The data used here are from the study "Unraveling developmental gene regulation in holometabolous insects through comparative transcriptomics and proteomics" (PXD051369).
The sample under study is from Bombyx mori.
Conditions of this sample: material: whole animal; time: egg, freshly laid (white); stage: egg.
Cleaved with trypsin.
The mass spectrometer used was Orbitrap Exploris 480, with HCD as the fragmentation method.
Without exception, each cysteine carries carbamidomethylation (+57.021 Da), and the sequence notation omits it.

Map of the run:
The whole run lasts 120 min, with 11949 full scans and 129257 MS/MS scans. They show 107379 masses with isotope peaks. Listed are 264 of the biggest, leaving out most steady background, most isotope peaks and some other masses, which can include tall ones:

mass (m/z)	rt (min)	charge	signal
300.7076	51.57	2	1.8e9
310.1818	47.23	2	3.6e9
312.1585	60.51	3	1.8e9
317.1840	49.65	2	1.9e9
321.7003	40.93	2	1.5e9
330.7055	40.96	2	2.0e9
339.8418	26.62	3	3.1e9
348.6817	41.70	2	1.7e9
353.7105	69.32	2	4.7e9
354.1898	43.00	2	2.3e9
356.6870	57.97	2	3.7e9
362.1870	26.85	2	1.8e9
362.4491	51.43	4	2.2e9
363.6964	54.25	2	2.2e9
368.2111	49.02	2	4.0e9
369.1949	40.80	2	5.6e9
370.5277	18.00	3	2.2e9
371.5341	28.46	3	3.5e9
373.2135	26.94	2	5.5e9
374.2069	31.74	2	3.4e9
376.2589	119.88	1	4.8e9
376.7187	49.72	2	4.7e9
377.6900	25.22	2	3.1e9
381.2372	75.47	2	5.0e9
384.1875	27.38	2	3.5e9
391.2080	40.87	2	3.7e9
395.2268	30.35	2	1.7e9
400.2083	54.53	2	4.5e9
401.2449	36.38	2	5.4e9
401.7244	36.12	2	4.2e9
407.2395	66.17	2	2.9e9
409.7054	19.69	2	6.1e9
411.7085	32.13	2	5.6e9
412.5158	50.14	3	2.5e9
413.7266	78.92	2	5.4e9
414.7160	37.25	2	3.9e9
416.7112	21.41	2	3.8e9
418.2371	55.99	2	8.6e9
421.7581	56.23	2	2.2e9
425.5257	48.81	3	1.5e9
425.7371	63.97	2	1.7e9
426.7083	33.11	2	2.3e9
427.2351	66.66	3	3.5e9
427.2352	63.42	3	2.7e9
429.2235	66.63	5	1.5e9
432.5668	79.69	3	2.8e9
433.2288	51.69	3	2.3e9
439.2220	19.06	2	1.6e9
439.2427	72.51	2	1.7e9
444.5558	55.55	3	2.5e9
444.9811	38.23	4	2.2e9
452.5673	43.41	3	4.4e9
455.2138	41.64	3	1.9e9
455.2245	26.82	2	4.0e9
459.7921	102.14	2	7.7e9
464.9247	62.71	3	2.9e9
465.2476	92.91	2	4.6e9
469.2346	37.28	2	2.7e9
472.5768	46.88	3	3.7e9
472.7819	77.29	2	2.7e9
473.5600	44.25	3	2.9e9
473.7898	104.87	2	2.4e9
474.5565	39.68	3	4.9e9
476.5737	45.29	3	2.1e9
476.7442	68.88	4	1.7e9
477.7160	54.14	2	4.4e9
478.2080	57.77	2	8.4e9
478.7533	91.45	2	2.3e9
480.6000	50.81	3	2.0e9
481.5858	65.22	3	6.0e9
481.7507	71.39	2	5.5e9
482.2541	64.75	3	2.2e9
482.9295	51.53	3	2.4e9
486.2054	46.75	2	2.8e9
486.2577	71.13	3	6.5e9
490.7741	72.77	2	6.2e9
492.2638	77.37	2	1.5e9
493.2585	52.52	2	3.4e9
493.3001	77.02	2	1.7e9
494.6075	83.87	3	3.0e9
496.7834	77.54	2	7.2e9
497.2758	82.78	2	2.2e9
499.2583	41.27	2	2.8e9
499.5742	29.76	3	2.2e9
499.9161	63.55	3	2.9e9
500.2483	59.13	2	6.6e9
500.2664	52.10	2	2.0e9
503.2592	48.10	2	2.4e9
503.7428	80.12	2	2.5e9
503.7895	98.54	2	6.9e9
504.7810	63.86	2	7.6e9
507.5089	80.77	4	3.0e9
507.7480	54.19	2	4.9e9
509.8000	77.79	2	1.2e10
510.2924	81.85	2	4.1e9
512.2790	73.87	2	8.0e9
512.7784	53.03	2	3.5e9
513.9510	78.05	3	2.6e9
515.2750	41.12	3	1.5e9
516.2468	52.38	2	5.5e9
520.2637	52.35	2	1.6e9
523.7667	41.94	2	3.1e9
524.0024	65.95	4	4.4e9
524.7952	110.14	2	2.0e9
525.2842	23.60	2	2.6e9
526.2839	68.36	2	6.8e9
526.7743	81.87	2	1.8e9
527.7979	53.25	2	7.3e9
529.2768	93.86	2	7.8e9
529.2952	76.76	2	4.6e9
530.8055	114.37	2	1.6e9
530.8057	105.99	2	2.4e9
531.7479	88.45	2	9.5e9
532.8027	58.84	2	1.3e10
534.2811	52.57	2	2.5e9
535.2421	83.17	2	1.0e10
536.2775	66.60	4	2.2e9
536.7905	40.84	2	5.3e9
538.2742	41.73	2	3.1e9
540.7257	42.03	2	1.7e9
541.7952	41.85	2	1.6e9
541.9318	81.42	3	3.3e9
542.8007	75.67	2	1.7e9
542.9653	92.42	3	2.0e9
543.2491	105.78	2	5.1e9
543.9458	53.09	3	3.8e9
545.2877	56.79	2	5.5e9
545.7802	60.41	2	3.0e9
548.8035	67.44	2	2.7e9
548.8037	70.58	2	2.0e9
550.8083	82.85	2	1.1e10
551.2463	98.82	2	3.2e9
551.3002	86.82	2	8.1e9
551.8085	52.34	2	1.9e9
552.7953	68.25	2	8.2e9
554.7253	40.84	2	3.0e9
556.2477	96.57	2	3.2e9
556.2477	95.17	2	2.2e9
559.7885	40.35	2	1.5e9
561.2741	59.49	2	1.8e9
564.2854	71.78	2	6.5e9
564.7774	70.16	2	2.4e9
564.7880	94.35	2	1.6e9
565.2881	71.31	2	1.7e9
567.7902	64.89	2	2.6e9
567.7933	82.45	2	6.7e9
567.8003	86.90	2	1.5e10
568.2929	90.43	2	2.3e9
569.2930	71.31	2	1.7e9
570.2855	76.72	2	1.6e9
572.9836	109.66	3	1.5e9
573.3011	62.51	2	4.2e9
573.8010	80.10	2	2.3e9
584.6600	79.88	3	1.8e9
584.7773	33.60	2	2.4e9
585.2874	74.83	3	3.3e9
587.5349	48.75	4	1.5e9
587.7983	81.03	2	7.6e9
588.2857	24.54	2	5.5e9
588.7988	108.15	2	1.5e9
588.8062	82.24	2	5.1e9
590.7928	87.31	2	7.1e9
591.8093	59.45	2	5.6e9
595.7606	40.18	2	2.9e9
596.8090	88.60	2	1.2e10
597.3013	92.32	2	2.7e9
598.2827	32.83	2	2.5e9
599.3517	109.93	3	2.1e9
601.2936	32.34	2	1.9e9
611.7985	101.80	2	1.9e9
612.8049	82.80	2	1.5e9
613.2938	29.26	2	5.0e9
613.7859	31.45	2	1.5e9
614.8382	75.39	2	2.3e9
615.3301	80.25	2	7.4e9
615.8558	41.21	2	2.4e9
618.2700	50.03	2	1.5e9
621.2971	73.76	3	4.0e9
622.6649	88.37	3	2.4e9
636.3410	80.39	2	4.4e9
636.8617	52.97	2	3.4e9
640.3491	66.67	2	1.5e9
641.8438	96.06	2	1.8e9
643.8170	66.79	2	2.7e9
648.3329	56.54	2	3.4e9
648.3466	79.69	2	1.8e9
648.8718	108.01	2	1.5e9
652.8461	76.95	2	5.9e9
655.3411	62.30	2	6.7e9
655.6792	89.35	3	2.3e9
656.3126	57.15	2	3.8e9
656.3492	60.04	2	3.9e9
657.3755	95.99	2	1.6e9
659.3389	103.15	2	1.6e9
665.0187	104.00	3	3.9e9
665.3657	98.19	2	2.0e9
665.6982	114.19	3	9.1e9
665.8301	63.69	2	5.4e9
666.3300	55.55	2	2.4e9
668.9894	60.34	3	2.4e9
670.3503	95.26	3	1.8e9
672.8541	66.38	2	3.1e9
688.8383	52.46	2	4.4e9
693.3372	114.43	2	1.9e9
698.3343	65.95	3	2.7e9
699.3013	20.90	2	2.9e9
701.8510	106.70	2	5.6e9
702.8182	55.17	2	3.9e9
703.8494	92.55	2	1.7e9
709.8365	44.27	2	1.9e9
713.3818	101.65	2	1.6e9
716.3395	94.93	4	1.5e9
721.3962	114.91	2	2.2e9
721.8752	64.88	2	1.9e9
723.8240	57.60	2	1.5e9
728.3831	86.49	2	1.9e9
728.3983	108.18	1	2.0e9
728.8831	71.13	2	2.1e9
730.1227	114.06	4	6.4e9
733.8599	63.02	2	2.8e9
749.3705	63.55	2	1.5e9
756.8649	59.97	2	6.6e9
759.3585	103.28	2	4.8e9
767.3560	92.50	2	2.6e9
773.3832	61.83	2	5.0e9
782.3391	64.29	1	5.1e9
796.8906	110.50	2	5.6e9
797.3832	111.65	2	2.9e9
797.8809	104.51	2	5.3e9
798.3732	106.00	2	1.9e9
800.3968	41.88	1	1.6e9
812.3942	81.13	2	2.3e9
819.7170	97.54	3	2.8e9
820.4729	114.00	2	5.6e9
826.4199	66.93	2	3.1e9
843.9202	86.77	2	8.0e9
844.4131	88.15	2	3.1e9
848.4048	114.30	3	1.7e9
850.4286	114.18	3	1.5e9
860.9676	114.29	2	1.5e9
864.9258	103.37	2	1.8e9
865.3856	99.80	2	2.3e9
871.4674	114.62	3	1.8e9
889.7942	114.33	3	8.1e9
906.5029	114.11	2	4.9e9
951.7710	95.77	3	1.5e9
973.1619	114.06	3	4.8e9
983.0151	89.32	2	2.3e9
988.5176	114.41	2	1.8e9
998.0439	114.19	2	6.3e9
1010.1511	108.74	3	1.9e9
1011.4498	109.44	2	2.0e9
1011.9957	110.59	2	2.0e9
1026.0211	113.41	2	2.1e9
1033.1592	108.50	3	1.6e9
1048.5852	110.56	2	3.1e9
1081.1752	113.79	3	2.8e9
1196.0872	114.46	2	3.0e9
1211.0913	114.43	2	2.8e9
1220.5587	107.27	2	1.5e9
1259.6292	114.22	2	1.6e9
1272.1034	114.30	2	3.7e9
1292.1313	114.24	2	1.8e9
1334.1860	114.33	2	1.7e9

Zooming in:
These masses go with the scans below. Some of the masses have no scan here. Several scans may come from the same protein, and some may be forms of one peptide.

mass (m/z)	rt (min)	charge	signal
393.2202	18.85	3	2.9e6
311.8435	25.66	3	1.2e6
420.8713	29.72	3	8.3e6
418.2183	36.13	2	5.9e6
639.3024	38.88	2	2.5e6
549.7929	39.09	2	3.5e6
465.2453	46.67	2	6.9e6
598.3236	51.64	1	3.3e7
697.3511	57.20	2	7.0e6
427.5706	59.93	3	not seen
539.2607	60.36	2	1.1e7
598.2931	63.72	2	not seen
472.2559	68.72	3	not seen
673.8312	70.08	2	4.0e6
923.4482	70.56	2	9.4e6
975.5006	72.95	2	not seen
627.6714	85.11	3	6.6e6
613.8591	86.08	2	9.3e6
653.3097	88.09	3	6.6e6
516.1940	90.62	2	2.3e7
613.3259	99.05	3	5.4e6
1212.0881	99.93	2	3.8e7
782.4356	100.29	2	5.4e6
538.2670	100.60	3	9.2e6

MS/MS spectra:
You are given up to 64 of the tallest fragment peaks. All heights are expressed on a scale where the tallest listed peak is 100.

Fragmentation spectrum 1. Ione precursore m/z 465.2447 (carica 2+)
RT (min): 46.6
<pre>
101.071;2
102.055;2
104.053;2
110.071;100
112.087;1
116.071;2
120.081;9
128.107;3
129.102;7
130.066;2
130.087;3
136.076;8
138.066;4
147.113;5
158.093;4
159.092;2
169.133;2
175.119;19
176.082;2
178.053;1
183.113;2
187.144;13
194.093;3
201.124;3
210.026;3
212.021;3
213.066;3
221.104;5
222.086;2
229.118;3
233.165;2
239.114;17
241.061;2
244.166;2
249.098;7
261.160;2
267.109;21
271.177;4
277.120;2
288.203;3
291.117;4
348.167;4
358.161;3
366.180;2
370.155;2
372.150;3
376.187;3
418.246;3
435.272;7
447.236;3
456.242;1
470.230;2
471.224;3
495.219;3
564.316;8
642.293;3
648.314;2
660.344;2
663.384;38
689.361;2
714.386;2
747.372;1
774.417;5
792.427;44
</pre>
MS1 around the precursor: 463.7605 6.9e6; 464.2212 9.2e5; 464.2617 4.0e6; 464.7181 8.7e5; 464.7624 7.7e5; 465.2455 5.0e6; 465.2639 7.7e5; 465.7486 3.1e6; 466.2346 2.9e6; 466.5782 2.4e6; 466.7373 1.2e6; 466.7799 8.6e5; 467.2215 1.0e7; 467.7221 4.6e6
Candidate sequences: {"HEVEFIR": "very strong"}
Source protein: Uncharacterized protein (A0A8R2R3J1)
Assigned peaks:
| m/z | ion |
|---|---|
| 110.07 | imm(H) |
| 792.43 | y6 |
| 663.38 | y5 |
| 267.11 | b2 |
| 175.12 | y1 |
| 239.11 | a2 |
| 120.08 | imm(F) |
| 564.32 | y4 |
| 435.27 | y3 |
| 249.10 | b2-H2O |
| 774.42 | y6-H2O |
| 271.18 | y2-NH3 |
| 348.17 | b3-H2O |
| 158.09 | y1-NH3 |
| 418.25 | y3-NH3 |
| 642.29 | b5 |
| 376.19 | internal VEF |
| 229.12 | internal EV |
| 358.16 | internal EVE |
| 495.22 | b4 |
| 201.12 | internal EV-CO |
| 288.20 | y2 |
| 102.06 | imm(E) |
| 233.17 | internal FI-CO |
| 366.18 | b3 |
| 277.12 | internal EF |
| 261.16 | internal FI |
| 112.09 | imm(R-NH3) |
| 456.24 | precursor-H2O^2 |

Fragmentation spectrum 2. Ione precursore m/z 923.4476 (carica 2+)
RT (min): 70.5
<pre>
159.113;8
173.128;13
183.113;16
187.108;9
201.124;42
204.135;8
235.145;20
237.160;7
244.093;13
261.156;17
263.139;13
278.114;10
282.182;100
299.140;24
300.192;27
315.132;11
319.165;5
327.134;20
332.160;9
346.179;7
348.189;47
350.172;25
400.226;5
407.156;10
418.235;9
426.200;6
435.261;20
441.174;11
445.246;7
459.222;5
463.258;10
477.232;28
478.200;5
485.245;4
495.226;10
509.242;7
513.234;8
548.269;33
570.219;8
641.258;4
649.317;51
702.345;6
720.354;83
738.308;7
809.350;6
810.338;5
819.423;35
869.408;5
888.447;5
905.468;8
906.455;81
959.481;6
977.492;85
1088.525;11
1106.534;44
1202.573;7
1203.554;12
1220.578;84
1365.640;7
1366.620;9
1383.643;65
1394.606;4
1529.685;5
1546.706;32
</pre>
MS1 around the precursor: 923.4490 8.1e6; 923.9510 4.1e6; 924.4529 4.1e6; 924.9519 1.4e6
Candidate sequences: {"ISVYYNEASVATAESGGK": "very strong"}
Source protein: Tubulin beta chain (bmtub3, Q8T8B1)
Assigned peaks:
| m/z | ion |
|---|---|
| 282.18 | b3-H2O |
| 977.49 | y11 |
| 1220.58 | y13 |
| 720.35 | y8 |
| 906.46 | y10 |
| 1383.64 | y14 |
| 649.32 | y7 |
| 348.19 | y4 |
| 1106.53 | y12 |
| 201.12 | b2 |
| 819.42 | y9 |
| 548.27 | y6 |
| 1546.71 | y15 |
| 477.23 | y5 |
| 300.19 | b3 |
| 350.17 | internal SVY |
| 299.14 | internal YY-CO |
| 327.13 | internal YY |
| 435.26 | a4 |
| 235.15 | internal VY-CO |
| 261.16 | y3 |
| 183.11 | b2-H2O |
| 173.13 | a2 |
| 263.14 | internal VY |
| 244.09 | internal NE |
| 1203.55 | y13-NH3 |
| 315.13 | internal NEA |
| 1088.53 | y12-H2O |
| 463.26 | b4 |
| 407.16 | internal YNE |
| 278.11 | internal YN |
| 187.11 | y2-NH3 |
| 332.16 | internal SVY-H2O |
| 1366.62 | y14-NH3 |
| 570.22 | internal YYNE |
| 204.14 | y2 |
| 513.23 | internal SVYY |
| 445.25 | b4-H2O |
| 1202.57 | y13-H2O |
| 1365.64 | y14-H2O |
| 702.35 | y8-H2O |
| 959.48 | y11-H2O |
| 459.22 | y5-H2O |
| 869.41 | b7 |
| 1529.69 | y15-NH3 |
| 888.45 | y10-H2O |

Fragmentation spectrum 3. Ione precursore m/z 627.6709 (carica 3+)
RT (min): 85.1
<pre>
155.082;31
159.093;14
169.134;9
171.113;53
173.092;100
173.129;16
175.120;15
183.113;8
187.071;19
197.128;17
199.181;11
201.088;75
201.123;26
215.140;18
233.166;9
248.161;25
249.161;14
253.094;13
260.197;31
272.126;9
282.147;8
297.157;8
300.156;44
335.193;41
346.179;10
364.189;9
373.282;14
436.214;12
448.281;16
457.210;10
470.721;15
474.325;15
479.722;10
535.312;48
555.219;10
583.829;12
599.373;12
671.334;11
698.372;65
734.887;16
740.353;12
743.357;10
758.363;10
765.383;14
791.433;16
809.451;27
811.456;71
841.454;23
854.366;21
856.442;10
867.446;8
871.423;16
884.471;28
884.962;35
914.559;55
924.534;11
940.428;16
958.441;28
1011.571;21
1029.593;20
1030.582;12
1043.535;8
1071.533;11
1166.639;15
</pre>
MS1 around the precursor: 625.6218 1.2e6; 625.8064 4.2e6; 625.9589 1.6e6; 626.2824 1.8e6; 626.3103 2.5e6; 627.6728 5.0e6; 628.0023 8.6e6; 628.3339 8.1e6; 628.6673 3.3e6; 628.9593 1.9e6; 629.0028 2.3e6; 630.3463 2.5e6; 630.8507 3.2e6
Candidate sequences: {"LGELNSTHDPETLTLLK": "very strong"}
Source protein: Phospholipase A-2-activating protein (A0A8R1WKP8)
Assigned peaks:
| m/z | ion |
|---|---|
| 914.56 | y8 |
| 171.11 | b2 |
| 300.16 | b3 |
| 260.20 | y2 |
| 884.47 | y16^2 |
| 1011.57 | y9-H2O |
| 1029.59 | y9 |
| 791.43 | y14^2 |
| 734.89 | y13^2 |
| 474.33 | y4 |
| 1166.64 | y10 |
| 373.28 | y3 |
| 583.83 | y10^2 |
| 282.15 | b3-H2O |
Another precursor seems to contribute: AEAM[+15.9949]RPAQSILYSLSTK/3 at m/z 627.99, with b2 201.09, y2 248.16, b3 272.13, y3 335.19, y4 448.28, y5 535.31, y6 698.37, b7 743.36, y7 811.46, b9 958.44, b10 1071.53

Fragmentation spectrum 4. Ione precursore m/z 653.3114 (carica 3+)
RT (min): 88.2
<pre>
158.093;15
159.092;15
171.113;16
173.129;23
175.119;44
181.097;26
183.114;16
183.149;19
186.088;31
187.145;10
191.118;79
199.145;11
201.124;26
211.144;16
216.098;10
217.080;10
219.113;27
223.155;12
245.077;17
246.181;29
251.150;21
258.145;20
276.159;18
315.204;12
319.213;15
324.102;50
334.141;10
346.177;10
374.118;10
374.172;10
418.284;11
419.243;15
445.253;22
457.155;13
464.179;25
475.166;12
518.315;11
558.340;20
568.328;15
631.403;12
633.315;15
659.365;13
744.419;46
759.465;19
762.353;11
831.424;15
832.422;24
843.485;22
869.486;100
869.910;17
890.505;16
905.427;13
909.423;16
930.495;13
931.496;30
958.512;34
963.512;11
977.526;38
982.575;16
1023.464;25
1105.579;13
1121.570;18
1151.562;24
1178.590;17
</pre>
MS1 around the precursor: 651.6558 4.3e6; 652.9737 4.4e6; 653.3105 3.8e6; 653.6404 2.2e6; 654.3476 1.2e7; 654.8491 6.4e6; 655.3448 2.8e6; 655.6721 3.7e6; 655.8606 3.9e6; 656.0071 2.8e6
Candidate sequences: {"FADEETIKNFEEEVEK picked at isotope +1": "very strong"}
Source protein: Phospholipase A-2-activating protein (A0A8R1WKP8)
Assigned peaks:
| m/z | ion |
|---|---|
| 191.12 | a2 |
| 219.11 | b2 |
| 1023.46 | y8 |
| 1151.56 | y9 |
| 258.15 | y2-H2O |
| 276.16 | y2 |
| 869.91 | y14^2 |
| 909.42 | y7 |
| 633.32 | y5 |
| 905.43 | y15^2 |
| 475.17 | internal DEET |
| 762.35 | y6 |
| 374.12 | internal DEE |
| 334.14 | b3 |

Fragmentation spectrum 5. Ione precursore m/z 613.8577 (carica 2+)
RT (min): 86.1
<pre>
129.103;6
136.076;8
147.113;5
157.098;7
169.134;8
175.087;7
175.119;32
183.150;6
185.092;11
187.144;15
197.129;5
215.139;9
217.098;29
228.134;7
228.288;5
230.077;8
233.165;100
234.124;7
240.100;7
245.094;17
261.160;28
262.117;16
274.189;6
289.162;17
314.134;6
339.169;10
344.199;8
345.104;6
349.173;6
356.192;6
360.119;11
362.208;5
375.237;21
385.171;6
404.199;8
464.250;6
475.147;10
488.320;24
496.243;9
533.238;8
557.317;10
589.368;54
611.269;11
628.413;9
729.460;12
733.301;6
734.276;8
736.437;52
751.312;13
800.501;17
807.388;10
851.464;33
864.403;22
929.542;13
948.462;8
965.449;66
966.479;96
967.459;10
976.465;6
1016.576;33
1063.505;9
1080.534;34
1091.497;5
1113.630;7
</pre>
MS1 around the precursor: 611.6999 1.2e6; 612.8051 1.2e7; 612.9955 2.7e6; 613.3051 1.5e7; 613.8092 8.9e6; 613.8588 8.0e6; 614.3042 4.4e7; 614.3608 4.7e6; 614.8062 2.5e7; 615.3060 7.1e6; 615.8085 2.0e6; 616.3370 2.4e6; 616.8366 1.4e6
Candidate sequences: {"IPSEATLINIR": "strong"}
Source protein: Ras-related GTP-binding protein A (101742921, A0A8R2AIJ7)
Assigned peaks:
| m/z | ion |
|---|---|
| 1016.58 | y9 |
| 175.12 | y1 |
| 800.50 | y7 |
| 929.54 | y8 |
| 729.46 | y6 |
| 557.32 | y10^2 |
| 628.41 | y5 |
| 1113.63 | y10 |
| 183.15 | a2 |
Another precursor seems to contribute: FNDDFTLTVR/2 at m/z 614.30, with b2 262.12, y2 274.19, y3 375.24, y4 488.32, y5 589.37, y6 736.44, y7 851.46, y9 1080.53

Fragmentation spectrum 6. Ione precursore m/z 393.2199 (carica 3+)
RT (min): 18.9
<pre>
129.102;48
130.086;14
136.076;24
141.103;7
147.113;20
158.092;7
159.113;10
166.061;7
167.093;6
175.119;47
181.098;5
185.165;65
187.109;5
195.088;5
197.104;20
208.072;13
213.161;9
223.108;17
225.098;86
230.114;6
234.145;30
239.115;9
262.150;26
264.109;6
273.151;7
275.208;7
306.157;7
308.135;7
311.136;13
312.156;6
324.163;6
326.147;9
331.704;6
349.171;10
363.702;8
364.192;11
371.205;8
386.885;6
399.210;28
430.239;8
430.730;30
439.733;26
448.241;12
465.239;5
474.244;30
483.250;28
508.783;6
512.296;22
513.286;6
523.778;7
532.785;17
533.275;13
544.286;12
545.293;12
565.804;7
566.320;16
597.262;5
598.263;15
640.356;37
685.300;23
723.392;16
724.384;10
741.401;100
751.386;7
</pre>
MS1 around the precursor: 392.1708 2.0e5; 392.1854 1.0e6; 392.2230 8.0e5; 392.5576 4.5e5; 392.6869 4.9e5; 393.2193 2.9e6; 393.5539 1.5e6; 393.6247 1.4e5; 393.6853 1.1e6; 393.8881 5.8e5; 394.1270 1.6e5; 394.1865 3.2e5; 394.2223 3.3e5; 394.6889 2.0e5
Candidate sequences: {"IVSHTQIHSR": "very strong"}
Source protein: Phospholipase A-2-activating protein (A0A8R1WKP8)
Assigned peaks:
| m/z | ion |
|---|---|
| 741.40 | y6 |
| 225.10 | internal SH |
| 185.17 | a2 |
| 175.12 | y1 |
| 640.36 | y5 |
| 430.73 | y7-H2O^2 |
| 474.24 | y8-H2O^2 |
| 483.25 | y8^2 |
| 399.21 | y3 |
| 439.73 | y7^2 |
| 262.15 | y2 |
| 512.30 | y4 |
| 197.10 | internal SH-CO |
| 532.79 | y9^2 |
| 723.39 | y6-H2O |
| 724.38 | y6-NH3 |
| 159.11 | internal VS-CO |
| 326.15 | internal SHT |
| 213.16 | b2 |
| 239.12 | internal HT |
| 371.21 | y6^2 |
| 308.14 | internal SHT-H2O |
| 158.09 | y1-NH3 |
| 523.78 | y9-H2O^2 |
| 230.11 | internal TQ |
| 187.11 | internal VS |

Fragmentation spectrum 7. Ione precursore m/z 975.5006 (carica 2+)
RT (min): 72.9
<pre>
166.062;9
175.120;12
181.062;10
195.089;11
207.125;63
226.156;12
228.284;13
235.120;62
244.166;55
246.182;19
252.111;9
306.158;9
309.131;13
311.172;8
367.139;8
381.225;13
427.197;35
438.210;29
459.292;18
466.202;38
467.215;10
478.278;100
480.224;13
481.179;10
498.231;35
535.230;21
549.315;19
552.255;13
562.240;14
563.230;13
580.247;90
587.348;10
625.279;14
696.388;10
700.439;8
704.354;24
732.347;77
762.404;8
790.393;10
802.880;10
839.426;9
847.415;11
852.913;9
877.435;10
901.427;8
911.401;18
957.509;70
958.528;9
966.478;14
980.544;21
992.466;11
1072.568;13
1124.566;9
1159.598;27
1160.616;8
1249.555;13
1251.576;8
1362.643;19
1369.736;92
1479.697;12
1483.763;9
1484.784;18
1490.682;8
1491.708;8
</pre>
Candidate sequences: {"VGDGHNPLSDEQLQNVVK picked at isotope +1": "strong"}
Source protein: Phospholipase A-2-activating protein (A0A8R1WKP8)
Assigned peaks:
| m/z | ion |
|---|---|
| 1369.74 | y12 |
| 580.25 | b6 |
| 466.20 | b5 |
| 438.21 | a5 |
| 1159.60 | y10 |
| 1362.64 | b13 |
| 246.18 | y2 |
| 459.29 | y4 |
| 625.28 | b12^2 |
| 562.24 | b6-H2O |
| 966.48 | precursor-NH3^2 |
| 563.23 | b6-NH3 |
| 1249.56 | b12 |
| 1072.57 | y9 |
| 309.13 | internal GHN |
| 552.26 | a6 |
| 587.35 | y5 |
| 790.39 | b8 |
| 802.88 | b15^2 |
| 839.43 | y15^2 |
| 1483.76 | y13 |
| 367.14 | internal GDGH |
| 700.44 | y6 |
| 1490.68 | b14 |

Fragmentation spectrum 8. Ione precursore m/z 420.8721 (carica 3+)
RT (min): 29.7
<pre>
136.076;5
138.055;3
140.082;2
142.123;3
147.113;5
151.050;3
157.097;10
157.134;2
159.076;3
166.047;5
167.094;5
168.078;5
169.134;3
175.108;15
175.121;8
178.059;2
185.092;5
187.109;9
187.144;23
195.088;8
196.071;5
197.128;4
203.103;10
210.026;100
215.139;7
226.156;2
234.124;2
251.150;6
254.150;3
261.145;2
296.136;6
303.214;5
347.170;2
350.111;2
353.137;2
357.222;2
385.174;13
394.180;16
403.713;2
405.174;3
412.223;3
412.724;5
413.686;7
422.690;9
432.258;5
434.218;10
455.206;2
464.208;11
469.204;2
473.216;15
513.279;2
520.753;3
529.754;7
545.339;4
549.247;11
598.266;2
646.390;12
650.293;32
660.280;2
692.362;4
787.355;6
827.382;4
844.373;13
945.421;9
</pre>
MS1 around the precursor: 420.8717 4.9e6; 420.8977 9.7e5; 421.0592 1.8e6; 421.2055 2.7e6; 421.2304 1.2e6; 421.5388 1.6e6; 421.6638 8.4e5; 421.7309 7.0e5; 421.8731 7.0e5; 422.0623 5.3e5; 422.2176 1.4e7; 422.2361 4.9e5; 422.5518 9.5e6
Candidate sequences: {"TTLTGHTDCVR": "very strong"}
Source protein: Phospholipase A-2-activating protein (A0A8R1WKP8)
Assigned peaks:
| m/z | ion |
|---|---|
| 650.29 | y5 |
| 187.14 | internal TL-CO |
| 394.18 | y6^2 |
| 175.11 | a2 |
| 473.22 | y8^2 |
| 385.17 | y6-H2O^2 |
| 844.37 | y7 |
| 464.21 | y8-H2O^2 |
| 549.25 | y4 |
| 203.10 | b2 |
| 434.22 | y3 |
| 945.42 | y8 |
| 422.69 | y7^2 |
| 195.09 | internal GH |
| 175.12 | y1 |
| 529.75 | y9^2 |
| 413.69 | y7-H2O^2 |
| 215.14 | internal TL |
| 296.14 | internal TGH |
| 787.36 | y6 |
| 185.09 | b2-H2O |
| 167.09 | internal GH-CO |
| 197.13 | internal TL-H2O |
| 520.75 | y9-H2O^2 |
| 159.08 | internal TG |

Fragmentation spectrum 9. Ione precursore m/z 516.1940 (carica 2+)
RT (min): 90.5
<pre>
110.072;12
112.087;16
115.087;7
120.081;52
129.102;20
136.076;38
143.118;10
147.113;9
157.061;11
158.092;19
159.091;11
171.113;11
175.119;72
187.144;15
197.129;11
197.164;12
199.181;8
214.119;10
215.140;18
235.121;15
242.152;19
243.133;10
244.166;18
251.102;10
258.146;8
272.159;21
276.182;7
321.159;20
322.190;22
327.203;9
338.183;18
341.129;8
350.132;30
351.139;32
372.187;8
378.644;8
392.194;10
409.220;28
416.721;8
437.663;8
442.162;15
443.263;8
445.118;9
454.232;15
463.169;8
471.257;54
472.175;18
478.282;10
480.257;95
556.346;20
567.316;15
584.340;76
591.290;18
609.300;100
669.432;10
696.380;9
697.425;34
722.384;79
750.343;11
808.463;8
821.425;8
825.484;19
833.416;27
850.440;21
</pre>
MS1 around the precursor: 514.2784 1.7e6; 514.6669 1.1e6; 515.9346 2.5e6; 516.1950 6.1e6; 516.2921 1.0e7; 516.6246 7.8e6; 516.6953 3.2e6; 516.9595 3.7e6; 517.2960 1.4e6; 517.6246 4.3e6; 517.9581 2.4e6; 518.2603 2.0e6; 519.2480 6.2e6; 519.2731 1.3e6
Candidate sequences: no reliable match
Some peaks fit a peptide that may have been co-isolated: KENVLLQLEAAYR/3 at m/z 516.29, with y1 175.12, b2 258.15, y2 338.18, b3 372.19, y3 409.22, b4 471.26, y4 480.26, b5 584.34, y5 609.30, b6 697.43, y6 722.38, b7 825.48, y7 850.44

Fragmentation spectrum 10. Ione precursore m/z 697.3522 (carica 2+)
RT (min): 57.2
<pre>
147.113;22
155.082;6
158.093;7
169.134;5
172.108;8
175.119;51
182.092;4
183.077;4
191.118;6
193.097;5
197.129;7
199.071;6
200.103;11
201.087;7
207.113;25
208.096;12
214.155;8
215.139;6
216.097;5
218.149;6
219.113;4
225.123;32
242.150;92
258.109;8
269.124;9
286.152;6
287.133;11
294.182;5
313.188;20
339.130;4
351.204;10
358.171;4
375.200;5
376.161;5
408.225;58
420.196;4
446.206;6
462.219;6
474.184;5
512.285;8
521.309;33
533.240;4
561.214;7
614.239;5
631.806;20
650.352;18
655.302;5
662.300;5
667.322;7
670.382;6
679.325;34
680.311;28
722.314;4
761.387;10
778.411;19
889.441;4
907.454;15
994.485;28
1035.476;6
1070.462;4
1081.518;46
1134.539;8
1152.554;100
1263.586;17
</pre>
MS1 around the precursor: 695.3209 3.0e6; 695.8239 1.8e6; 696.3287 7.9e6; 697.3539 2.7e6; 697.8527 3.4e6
Candidate sequences: {"IQASSEQEIGGFK": "very strong"}
Source protein: Phospholipase A-2-activating protein (A0A8R1WKP8)
Assigned peaks:
| m/z | ion |
|---|---|
| 1152.55 | y11 |
| 242.15 | b2 |
| 408.23 | y4 |
| 1081.52 | y10 |
| 521.31 | y5 |
| 225.12 | b2-NH3 |
| 994.49 | y9 |
| 147.11 | y1 |
| 631.81 | y12-H2O^2 |
| 313.19 | b3 |
| 778.41 | y7 |
| 650.35 | y6 |
| 1263.59 | y12-NH3 |
| 907.45 | y8 |
| 200.10 | internal QA |
| 287.13 | internal QAS |
| 351.20 | y3 |
| 761.39 | y7-NH3 |
| 269.12 | internal QAS-H2O |
| 258.11 | internal EQ |
| 214.16 | a2 |
| 1134.54 | y11-H2O |
| 172.11 | internal QA-CO |
| 474.18 | internal SEQE |
| 294.18 | y2 |
| 889.44 | y8-H2O |

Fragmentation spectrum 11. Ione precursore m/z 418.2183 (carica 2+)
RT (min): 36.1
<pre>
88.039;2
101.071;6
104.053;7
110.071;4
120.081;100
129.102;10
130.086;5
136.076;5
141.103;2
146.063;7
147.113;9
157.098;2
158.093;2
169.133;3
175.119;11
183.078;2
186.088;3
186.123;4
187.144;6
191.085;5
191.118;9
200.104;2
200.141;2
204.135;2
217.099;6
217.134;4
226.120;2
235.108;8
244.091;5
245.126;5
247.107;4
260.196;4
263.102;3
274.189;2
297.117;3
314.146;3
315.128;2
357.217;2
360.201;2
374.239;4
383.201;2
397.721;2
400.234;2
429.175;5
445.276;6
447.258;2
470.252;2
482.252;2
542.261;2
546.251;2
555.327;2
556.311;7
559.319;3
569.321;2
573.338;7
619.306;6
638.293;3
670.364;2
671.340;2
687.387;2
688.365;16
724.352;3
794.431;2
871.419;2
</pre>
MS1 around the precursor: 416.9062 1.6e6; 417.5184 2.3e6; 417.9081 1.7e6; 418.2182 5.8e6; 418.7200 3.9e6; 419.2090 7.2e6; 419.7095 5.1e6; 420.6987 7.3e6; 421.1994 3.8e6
Candidate sequences: {"FDQANIK": "very strong"}
Source protein: Phospholipase A-2-activating protein (A0A8R1WKP8)
Assigned peaks:
| m/z | ion |
|---|---|
| 120.08 | imm(F) |
| 688.37 | y6 |
| 129.10 | y1-H2O |
| 147.11 | y1 |
| 235.11 | a2 |
| 573.34 | y5 |
| 556.31 | y5-NH3 |
| 101.07 | imm(Q) |
| 445.28 | y4 |
| 130.09 | y1-NH3 |
| 244.09 | internal DQ |
| 429.18 | internal DQAN |
| 374.24 | y3 |
| 260.20 | y2 |
| 263.10 | b2 |
| 186.09 | internal AN |
| 314.15 | internal QAN |
| 671.34 | y6-NH3 |
| 200.10 | internal QA |
| 315.13 | internal DQA |
| 158.09 | internal AN-CO |
| 88.04 | imm(D) |

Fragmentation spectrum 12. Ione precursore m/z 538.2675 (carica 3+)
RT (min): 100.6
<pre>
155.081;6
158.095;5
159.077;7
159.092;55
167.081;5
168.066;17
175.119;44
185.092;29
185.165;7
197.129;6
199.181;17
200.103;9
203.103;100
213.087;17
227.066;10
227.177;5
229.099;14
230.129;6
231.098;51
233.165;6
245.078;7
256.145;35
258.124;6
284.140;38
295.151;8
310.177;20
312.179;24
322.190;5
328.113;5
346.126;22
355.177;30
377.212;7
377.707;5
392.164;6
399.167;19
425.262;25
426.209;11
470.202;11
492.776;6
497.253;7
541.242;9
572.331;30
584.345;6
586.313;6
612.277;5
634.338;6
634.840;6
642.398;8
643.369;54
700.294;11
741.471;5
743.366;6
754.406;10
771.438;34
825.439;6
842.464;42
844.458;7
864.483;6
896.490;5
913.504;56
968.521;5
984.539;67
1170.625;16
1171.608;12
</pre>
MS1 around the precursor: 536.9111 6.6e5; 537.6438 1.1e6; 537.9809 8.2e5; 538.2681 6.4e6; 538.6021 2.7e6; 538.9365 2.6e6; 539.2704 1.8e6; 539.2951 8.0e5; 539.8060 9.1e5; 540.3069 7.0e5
Candidate sequences: {"TEDPWAAAQAFIHR": "very strong"}
Source protein: Phospholipase A-2-activating protein (A0A8R1WKP8)
Assigned peaks:
| m/z | ion |
|---|---|
| 203.10 | a2 |
| 984.54 | y9 |
| 913.50 | y8 |
| 159.09 | imm(W) |
| 643.37 | y5 |
| 231.10 | b2 |
| 175.12 | y1 |
| 842.46 | y7 |
| 284.14 | internal PW |
| 256.15 | internal PW-CO |
| 572.33 | y4 |
| 355.18 | internal PWA |
| 425.26 | y3 |
| 312.18 | y2 |
| 346.13 | b3 |
| 399.17 | internal DPW |
| 213.09 | b2-H2O |
| 1170.63 | y10 |
| 700.29 | b6 |
| 470.20 | internal DPWA |
| 227.07 | internal ED-H2O |
| 754.41 | y6-NH3 |
| 200.10 | internal AQ |
| 295.15 | y2-NH3 |
| 245.08 | internal ED |
| 497.25 | internal PWAAA |
| 634.84 | y11^2 13C |
| 230.13 | internal WA-CO |
| 258.12 | internal WA |
| 825.44 | y7-NH3 |
| 492.78 | y9^2 |
| 634.34 | y11^2 |
| 322.19 | y5^2 |
| 377.71 | y6-NH3^2 |
| 328.11 | b3-H2O |
| 158.10 | y1-NH3 |

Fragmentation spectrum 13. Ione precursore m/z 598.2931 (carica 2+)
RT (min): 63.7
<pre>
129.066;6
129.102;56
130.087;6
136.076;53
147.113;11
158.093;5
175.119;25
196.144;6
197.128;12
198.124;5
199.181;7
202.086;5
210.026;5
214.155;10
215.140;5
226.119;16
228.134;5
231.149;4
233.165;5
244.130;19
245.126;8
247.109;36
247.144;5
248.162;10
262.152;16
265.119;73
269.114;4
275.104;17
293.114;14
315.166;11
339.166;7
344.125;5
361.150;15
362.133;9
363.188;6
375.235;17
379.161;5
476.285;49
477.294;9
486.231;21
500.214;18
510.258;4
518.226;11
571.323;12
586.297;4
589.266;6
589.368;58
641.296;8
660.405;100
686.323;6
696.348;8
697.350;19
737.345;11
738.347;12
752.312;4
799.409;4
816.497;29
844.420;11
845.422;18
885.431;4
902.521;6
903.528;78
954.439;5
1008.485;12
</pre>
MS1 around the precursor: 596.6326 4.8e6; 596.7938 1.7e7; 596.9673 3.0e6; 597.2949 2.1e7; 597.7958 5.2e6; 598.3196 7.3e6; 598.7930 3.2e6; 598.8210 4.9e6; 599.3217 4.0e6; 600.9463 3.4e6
Candidate sequences: {"QINAQMFDTK": "strong"}
Source protein: Phospholipase A-2-activating protein (A0A8R1WKP8)
Assigned peaks:
| m/z | ion |
|---|---|
| 129.10 | y1-H2O |
| 147.11 | y1 |
| 214.16 | a2 |
| 248.16 | y2 |
| 641.30 | y5 |
| 339.17 | b3-NH3 |
| 686.32 | b6 |
| 363.19 | y3 |
| 130.09 | y1-NH3 |
| 954.44 | y8 |
| 510.26 | y4 |

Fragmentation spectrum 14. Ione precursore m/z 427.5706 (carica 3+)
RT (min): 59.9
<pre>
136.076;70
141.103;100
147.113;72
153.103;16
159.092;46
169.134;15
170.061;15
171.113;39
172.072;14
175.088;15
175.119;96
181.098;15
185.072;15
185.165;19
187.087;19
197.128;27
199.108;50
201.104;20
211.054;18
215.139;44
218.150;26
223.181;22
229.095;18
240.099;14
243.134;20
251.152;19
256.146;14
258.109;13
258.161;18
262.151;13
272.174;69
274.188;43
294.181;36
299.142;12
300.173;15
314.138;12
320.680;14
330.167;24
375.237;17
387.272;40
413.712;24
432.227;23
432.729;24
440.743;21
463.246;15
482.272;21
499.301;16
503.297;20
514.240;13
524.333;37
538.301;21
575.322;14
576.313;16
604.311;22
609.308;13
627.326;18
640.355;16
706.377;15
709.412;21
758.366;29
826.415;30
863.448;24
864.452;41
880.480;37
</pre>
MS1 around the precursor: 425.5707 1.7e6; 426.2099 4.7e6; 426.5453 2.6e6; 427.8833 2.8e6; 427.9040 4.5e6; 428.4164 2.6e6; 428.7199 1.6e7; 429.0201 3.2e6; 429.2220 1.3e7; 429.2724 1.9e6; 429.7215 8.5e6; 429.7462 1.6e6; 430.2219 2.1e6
Candidate sequences: {"LELVGEHSAGLR": "strong"}
Source protein: Protein VAC14 homolog (A0A8R2DLS1)
Assigned peaks:
| m/z | ion |
|---|---|
| 175.12 | y1 |
| 215.14 | a2 |
| 826.42 | y8 |
| 413.71 | y8^2 |
| 503.30 | y5 |
| 243.13 | b2 |
| 640.36 | y6 |
| 463.25 | y9^2 |
| 320.68 | y6^2 |
Another precursor seems to contribute: LWVGNGQHIVR/3 at m/z 426.91, with y2 274.19, b2 300.17, y3 387.27, y4 524.33, b6 627.33, y6 709.41, y8 880.48

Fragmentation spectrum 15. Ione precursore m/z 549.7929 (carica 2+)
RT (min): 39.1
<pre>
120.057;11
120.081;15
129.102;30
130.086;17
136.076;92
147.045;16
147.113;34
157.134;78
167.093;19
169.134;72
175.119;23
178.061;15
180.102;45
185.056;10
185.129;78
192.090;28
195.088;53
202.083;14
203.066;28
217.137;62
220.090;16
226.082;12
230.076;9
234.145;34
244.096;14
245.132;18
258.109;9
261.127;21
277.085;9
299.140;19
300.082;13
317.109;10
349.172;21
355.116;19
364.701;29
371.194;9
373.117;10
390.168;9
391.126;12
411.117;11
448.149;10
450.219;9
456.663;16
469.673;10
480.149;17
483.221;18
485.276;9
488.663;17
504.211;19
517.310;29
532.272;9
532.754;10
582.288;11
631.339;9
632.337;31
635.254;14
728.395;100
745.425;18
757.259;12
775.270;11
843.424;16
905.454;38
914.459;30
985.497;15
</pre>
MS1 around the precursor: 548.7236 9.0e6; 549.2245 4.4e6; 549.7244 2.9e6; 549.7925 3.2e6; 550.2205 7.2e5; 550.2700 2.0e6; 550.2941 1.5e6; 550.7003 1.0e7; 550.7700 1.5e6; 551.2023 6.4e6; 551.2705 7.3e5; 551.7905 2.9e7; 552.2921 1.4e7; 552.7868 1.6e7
Candidate sequences: {"LAADPEQQVK": "very strong"}
Source protein: Protein VAC14 homolog (A0A8R2DLS1)
Assigned peaks:
| m/z | ion |
|---|---|
| 728.40 | y6 |
| 185.13 | b2 |
| 157.13 | a2 |
| 147.11 | y1 |
| 129.10 | y1-H2O |
| 914.46 | y8 |
| 364.70 | y6^2 |
| 483.22 | internal PEQQ |
| 130.09 | y1-NH3 |
| 843.42 | y7 |
| 985.50 | y9 |
| 582.29 | internal PEQQV |
| 371.19 | b4 |
| 258.11 | internal AAD |
| 485.28 | y4-NH3 |
| 631.34 | y5 |

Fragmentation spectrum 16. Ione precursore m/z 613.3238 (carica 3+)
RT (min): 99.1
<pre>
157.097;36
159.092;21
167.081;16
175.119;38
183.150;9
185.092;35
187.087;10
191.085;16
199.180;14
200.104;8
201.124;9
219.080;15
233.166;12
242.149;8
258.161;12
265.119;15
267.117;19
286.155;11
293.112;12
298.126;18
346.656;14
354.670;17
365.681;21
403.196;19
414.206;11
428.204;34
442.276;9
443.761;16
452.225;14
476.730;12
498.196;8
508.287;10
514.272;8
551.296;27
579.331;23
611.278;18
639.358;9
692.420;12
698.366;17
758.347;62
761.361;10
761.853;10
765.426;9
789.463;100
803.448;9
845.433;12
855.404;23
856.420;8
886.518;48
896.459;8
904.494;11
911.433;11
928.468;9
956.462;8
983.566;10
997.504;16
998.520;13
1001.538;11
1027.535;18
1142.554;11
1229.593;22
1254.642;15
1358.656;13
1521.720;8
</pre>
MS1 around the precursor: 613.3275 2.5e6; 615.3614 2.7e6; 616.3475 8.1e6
Candidate sequences: {"VWAGAVGSLTDAAHDVLR": "strong"}
Source protein: Protein VAC14 homolog (A0A8R2DLS1)
Assigned peaks:
| m/z | ion |
|---|---|
| 175.12 | y1 |
| 159.09 | imm(W) |
| 997.50 | y9 |
| 1254.64 | y12 |
| 258.16 | a2 |
| 286.16 | b2 |
| 639.36 | y5 |
| 896.46 | y8 |

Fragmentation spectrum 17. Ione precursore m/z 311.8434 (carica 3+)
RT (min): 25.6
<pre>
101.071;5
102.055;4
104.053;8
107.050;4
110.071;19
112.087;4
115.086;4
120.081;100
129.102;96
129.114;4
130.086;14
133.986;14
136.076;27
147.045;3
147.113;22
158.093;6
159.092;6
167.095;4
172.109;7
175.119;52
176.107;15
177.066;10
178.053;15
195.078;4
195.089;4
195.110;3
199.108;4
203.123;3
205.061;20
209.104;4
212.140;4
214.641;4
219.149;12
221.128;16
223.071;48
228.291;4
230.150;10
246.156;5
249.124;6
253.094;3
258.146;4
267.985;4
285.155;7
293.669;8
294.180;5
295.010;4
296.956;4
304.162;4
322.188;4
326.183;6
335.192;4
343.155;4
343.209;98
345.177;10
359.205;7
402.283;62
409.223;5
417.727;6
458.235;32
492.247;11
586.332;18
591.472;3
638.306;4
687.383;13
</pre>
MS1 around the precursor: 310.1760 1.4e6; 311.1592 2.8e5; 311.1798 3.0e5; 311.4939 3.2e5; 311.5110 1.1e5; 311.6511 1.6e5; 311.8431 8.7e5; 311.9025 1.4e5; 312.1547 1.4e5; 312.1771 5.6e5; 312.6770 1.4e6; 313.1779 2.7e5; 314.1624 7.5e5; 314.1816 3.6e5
Candidate sequences: {"VFTKDPAR": "very strong"}
Source protein: Phospholipase A-2-activating protein (A0A8R1WKP8)
Assigned peaks:
| m/z | ion |
|---|---|
| 120.08 | imm(F) |
| 343.21 | y3 |
| 175.12 | y1 |
| 458.24 | y4 |
| 586.33 | y5 |
| 221.13 | internal FT-CO |
| 687.38 | y6 |
| 219.15 | a2 |
| 492.25 | internal FTKD |
| 345.18 | internal TKD |
| 230.15 | internal TK |
| 293.67 | y5^2 |
| 285.16 | y5-NH3^2 |
| 172.11 | y3^2 |
| 326.18 | y3-NH3 |
| 158.09 | y1-NH3 |
| 417.73 | y7^2 |
| 249.12 | internal FT |
| 246.16 | y2 |
| 129.11 | imm(R) |
| 335.19 | y6-H2O^2 |
| 112.09 | imm(R-NH3) |
| 212.14 | internal TK-H2O |

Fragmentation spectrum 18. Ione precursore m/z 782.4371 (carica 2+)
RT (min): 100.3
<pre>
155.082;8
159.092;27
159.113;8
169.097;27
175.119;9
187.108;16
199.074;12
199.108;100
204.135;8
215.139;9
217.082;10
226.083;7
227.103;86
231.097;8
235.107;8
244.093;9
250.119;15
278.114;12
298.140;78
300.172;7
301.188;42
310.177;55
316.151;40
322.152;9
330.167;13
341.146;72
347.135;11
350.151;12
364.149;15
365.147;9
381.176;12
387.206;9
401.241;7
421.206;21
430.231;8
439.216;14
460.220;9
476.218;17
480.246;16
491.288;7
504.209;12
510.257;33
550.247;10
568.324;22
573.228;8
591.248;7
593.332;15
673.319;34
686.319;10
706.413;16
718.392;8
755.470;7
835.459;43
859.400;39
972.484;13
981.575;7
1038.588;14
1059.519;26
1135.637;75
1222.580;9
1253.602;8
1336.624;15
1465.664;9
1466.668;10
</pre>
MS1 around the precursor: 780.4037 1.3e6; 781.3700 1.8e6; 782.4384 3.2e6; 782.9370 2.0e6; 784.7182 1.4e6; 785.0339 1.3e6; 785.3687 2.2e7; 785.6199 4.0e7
Candidate sequences: {"VSELPGPEVLLEPGK": "very strong"}
Source protein: Phospholipase A-2-activating protein (A0A8R1WKP8)
Assigned peaks:
| m/z | ion |
|---|---|
| 298.14 | b3-H2O |
| 1135.64 | y11 |
| 301.19 | y3 |
| 316.15 | b3 |
| 169.10 | b2-H2O |
| 568.32 | y11^2 |
| 187.11 | b2 |
| 480.25 | internal PGPEV |
| 593.33 | internal PGPEVL |
| 1038.59 | y10 |
| 330.17 | internal SEL |
| 381.18 | internal PGPE |
| 204.14 | y2 |
| 159.11 | a2 |
| 430.23 | y4 |
| 491.29 | y9^2 |
| 755.47 | y7 |

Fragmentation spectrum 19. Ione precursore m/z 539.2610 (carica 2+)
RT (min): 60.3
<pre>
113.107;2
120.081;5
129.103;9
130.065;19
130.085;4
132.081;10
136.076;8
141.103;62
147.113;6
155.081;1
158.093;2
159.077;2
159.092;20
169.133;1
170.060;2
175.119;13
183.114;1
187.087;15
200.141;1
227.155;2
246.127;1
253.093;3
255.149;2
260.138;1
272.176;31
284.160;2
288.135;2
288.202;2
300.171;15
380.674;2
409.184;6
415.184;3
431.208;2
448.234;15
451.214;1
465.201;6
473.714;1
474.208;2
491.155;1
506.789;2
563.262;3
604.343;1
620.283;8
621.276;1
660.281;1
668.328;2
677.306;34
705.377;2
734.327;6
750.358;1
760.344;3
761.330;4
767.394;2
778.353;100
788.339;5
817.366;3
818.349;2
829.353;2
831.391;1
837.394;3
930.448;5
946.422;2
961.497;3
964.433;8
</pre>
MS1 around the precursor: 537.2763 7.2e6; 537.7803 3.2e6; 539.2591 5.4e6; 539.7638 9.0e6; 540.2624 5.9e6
Candidate sequences: {"LWTGGDCIR": "very strong"}
Source protein: Phospholipase A-2-activating protein (A0A8R1WKP8)
Assigned peaks:
| m/z | ion |
|---|---|
| 778.35 | y7 |
| 677.31 | y6 |
| 272.18 | a2 |
| 159.09 | imm(W) |
| 448.23 | y3 |
| 300.17 | b2 |
| 175.12 | y1 |
| 964.43 | y8 |
| 620.28 | y5 |
| 761.33 | y7-NH3 |
| 760.34 | y7-H2O |
| 563.26 | y4 |
| 288.20 | y2 |
| 380.67 | y7-H2O^2 |
| 474.21 | y8-NH3^2 |
| 946.42 | y8-H2O |
| 288.14 | internal WT |
| 431.21 | y3-NH3 |
| 159.08 | internal TG |
| 158.09 | y1-NH3 |
| 660.28 | y6-NH3 |
| 473.71 | y8-H2O^2 |
| 260.14 | internal WT-CO |

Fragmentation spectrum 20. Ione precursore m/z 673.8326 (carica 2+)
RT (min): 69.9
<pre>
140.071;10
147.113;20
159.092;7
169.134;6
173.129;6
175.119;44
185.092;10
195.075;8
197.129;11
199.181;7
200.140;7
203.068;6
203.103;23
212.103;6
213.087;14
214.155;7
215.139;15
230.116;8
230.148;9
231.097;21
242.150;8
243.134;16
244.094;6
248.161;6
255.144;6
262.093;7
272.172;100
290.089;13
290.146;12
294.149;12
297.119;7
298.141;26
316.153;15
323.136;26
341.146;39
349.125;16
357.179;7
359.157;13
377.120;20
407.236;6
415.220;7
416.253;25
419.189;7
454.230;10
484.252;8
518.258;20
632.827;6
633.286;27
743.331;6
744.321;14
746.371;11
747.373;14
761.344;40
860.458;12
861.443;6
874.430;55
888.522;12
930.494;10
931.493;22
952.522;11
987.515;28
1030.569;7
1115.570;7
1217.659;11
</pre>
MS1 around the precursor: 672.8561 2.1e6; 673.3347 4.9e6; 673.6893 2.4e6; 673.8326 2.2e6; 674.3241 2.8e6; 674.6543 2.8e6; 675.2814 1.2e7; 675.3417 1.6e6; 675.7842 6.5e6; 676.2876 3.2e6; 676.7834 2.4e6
Candidate sequences: {"ETQLLQDVEDR picked at isotope +1": "very strong"}
Source protein: Succinate dehydrogenase [ubiquinone] iron-sulfur subunit, mitochondrial (101746165, A0A8R1WPG9)
Assigned peaks:
| m/z | ion |
|---|---|
| 874.43 | y7 |
| 175.12 | y1 |
| 761.34 | y6 |
| 341.15 | b3-H2O |
| 987.52 | y8 |
| 633.29 | y5 |
| 203.10 | a2 |
| 231.10 | b2 |
| 518.26 | y4 |
| 213.09 | b2-H2O |
| 744.32 | y6-NH3 |
| 359.16 | b3 |
| 290.15 | y2 |
| 454.23 | b4-H2O |
| 419.19 | y3 |
| 1115.57 | y9 |
| 357.18 | internal LQD |
| 743.33 | y6-H2O |

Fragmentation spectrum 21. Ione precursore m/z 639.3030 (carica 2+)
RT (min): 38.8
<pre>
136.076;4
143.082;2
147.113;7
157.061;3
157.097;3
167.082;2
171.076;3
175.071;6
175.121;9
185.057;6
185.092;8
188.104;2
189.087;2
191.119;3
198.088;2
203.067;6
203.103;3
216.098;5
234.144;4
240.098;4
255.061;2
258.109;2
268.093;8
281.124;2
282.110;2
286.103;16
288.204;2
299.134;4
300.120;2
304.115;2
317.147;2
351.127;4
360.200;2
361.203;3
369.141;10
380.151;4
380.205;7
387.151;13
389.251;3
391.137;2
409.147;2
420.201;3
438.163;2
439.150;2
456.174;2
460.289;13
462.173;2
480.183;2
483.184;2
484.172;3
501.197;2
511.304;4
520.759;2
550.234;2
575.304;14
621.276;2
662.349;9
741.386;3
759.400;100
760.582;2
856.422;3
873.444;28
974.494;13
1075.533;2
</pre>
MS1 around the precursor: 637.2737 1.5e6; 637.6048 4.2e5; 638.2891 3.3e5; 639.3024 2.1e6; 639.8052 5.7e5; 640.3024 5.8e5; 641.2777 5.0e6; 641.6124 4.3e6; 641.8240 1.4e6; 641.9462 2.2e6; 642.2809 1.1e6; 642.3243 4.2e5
Candidate sequences: {"DSTTNPSDATLR": "very strong"}
Source protein: Phospholipase A-2-activating protein (A0A8R1WKP8)
Assigned peaks:
| m/z | ion |
|---|---|
| 759.40 | y7 |
| 873.44 | y8 |
| 286.10 | b3-H2O |
| 387.15 | b4-H2O |
| 460.29 | y4 |
| 974.49 | y9 |
| 175.12 | y1 |
| 662.35 | y6 |
| 185.09 | internal PS |
| 380.21 | y7^2 |
| 203.07 | b2 |
| 185.06 | b2-H2O |
| 175.07 | a2 |
| 216.10 | internal TN |
| 299.13 | internal NPS |
| 741.39 | y7-H2O |
| 389.25 | y3 |
| 171.08 | internal ST-H2O |
| 856.42 | y8-NH3 |
| 157.10 | internal PS-CO |
| 203.10 | internal TT |
| 304.12 | b3 |
| 1075.53 | y10 |
| 198.09 | internal TN-H2O |
| 188.10 | internal TN-CO |
| 281.12 | internal NPS-H2O |
| 288.20 | y2 |
| 501.20 | b5-H2O |
| 317.15 | internal TTN |
| 282.11 | internal PSD-H2O |
| 189.09 | internal ST |
| 167.08 | internal PS-H2O |
| 300.12 | internal PSD |

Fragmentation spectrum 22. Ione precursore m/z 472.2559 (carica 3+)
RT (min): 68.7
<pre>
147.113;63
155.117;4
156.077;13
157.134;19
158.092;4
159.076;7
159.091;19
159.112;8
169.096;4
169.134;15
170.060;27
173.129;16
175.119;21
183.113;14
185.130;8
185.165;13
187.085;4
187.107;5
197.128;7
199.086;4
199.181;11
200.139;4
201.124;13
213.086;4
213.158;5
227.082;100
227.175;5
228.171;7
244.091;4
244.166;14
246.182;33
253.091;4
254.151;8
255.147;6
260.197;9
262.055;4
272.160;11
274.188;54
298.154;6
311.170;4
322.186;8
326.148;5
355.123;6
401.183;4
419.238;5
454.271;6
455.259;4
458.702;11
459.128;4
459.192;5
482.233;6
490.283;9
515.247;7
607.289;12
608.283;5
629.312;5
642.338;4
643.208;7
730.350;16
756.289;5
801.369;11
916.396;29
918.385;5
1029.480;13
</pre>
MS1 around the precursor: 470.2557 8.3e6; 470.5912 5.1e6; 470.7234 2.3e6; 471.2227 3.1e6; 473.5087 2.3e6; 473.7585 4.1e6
Candidate sequences: {"LSAILN[+0.9840]GHSMDVR picked at isotope +1": "strong"}
Source protein: Phospholipase A-2-activating protein (A0A8R1WKP8)
Assigned peaks:
| m/z | ion |
|---|---|
| 274.19 | y2 |
| 916.40 | y8 |
| 175.12 | y1 |
| 173.13 | a2 |
| 244.17 | a3 |
| 183.11 | b2-H2O |
| 1029.48 | y9 |
| 201.12 | b2 |
| 607.29 | y5 |
| 458.70 | y8^2 |
| 272.16 | b3 |
| 801.37 | y7 |
| 254.15 | b3-H2O |
| 515.25 | y9^2 |
| 158.09 | y1-NH3 |

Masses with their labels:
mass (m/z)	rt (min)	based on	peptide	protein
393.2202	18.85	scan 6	IVSHTQIHSR	Phospholipase A-2-activating protein (A0A8R1WKP8)
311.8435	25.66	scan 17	VFTKDPAR	Phospholipase A-2-activating protein (A0A8R1WKP8)
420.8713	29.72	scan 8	TTLTGHTDCVR	Phospholipase A-2-activating protein (A0A8R1WKP8)
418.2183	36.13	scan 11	FDQANIK	Phospholipase A-2-activating protein (A0A8R1WKP8)
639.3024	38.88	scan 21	DSTTNPSDATLR	Phospholipase A-2-activating protein (A0A8R1WKP8)
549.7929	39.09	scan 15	LAADPEQQVK	Protein VAC14 homolog (A0A8R2DLS1)
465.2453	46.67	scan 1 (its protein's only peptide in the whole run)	HEVEFIR	Uncharacterized protein (A0A8R2R3J1) (rests on one peptide)
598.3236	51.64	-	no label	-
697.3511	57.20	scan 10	IQASSEQEIGGFK	Phospholipase A-2-activating protein (A0A8R1WKP8)
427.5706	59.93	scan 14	LELVGEHSAGLR	Protein VAC14 homolog (A0A8R2DLS1)
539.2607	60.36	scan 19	LWTGGDCIR	Phospholipase A-2-activating protein (A0A8R1WKP8)
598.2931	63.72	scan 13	QINAQMFDTK	Phospholipase A-2-activating protein (A0A8R1WKP8)
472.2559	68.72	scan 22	LSAILN[+0.9840]GHSMDVR picked at isotope +1	Phospholipase A-2-activating protein (A0A8R1WKP8)
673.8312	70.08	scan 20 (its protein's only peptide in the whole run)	ETQLLQDVEDR picked at isotope +1	Succinate dehydrogenase [ubiquinone] iron-sulfur subunit, mitochondrial (A0A8R1WPG9) (rests on one peptide)
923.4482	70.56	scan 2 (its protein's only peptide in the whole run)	ISVYYNEASVATAESGGK	bmtub3 (rests on one peptide)
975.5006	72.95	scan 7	VGDGHNPLSDEQLQNVVK picked at isotope +1	Phospholipase A-2-activating protein (A0A8R1WKP8)
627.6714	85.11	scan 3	LGELNSTHDPETLTLLK	Phospholipase A-2-activating protein (A0A8R1WKP8)
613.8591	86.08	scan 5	IPSEATLINIR	Ras-related GTP-binding protein A (A0A8R2AIJ7)
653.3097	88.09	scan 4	FADEETIKNFEEEVEK picked at isotope +1	Phospholipase A-2-activating protein (A0A8R1WKP8)
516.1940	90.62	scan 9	no label	-
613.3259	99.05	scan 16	VWAGAVGSLTDAAHDVLR	Protein VAC14 homolog (A0A8R2DLS1)
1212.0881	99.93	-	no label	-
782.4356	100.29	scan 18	VSELPGPEVLLEPGK	Phospholipase A-2-activating protein (A0A8R1WKP8)
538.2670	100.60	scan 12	TEDPWAAAQAFIHR	Phospholipase A-2-activating protein (A0A8R1WKP8)

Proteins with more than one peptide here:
- Scans 3, 4, 6, 7, 8, 10, 11, 12, 13, 17, 18, 19, 21 and 22: 14 peptides of Phospholipase A-2-activating protein (A0A8R1WKP8). These scans cover residues 8-20, 184-194, 257-265, 296-347, 419-432, 520-526, 539-573, 598-607, 735-744 and 748-759 of its 772 residues.
- Scans 14, 15 and 16: 3 peptides of Protein VAC14 homolog (A0A8R2DLS1). These scans cover residues 141-150, 403-420 and 597-608 of its 694 residues.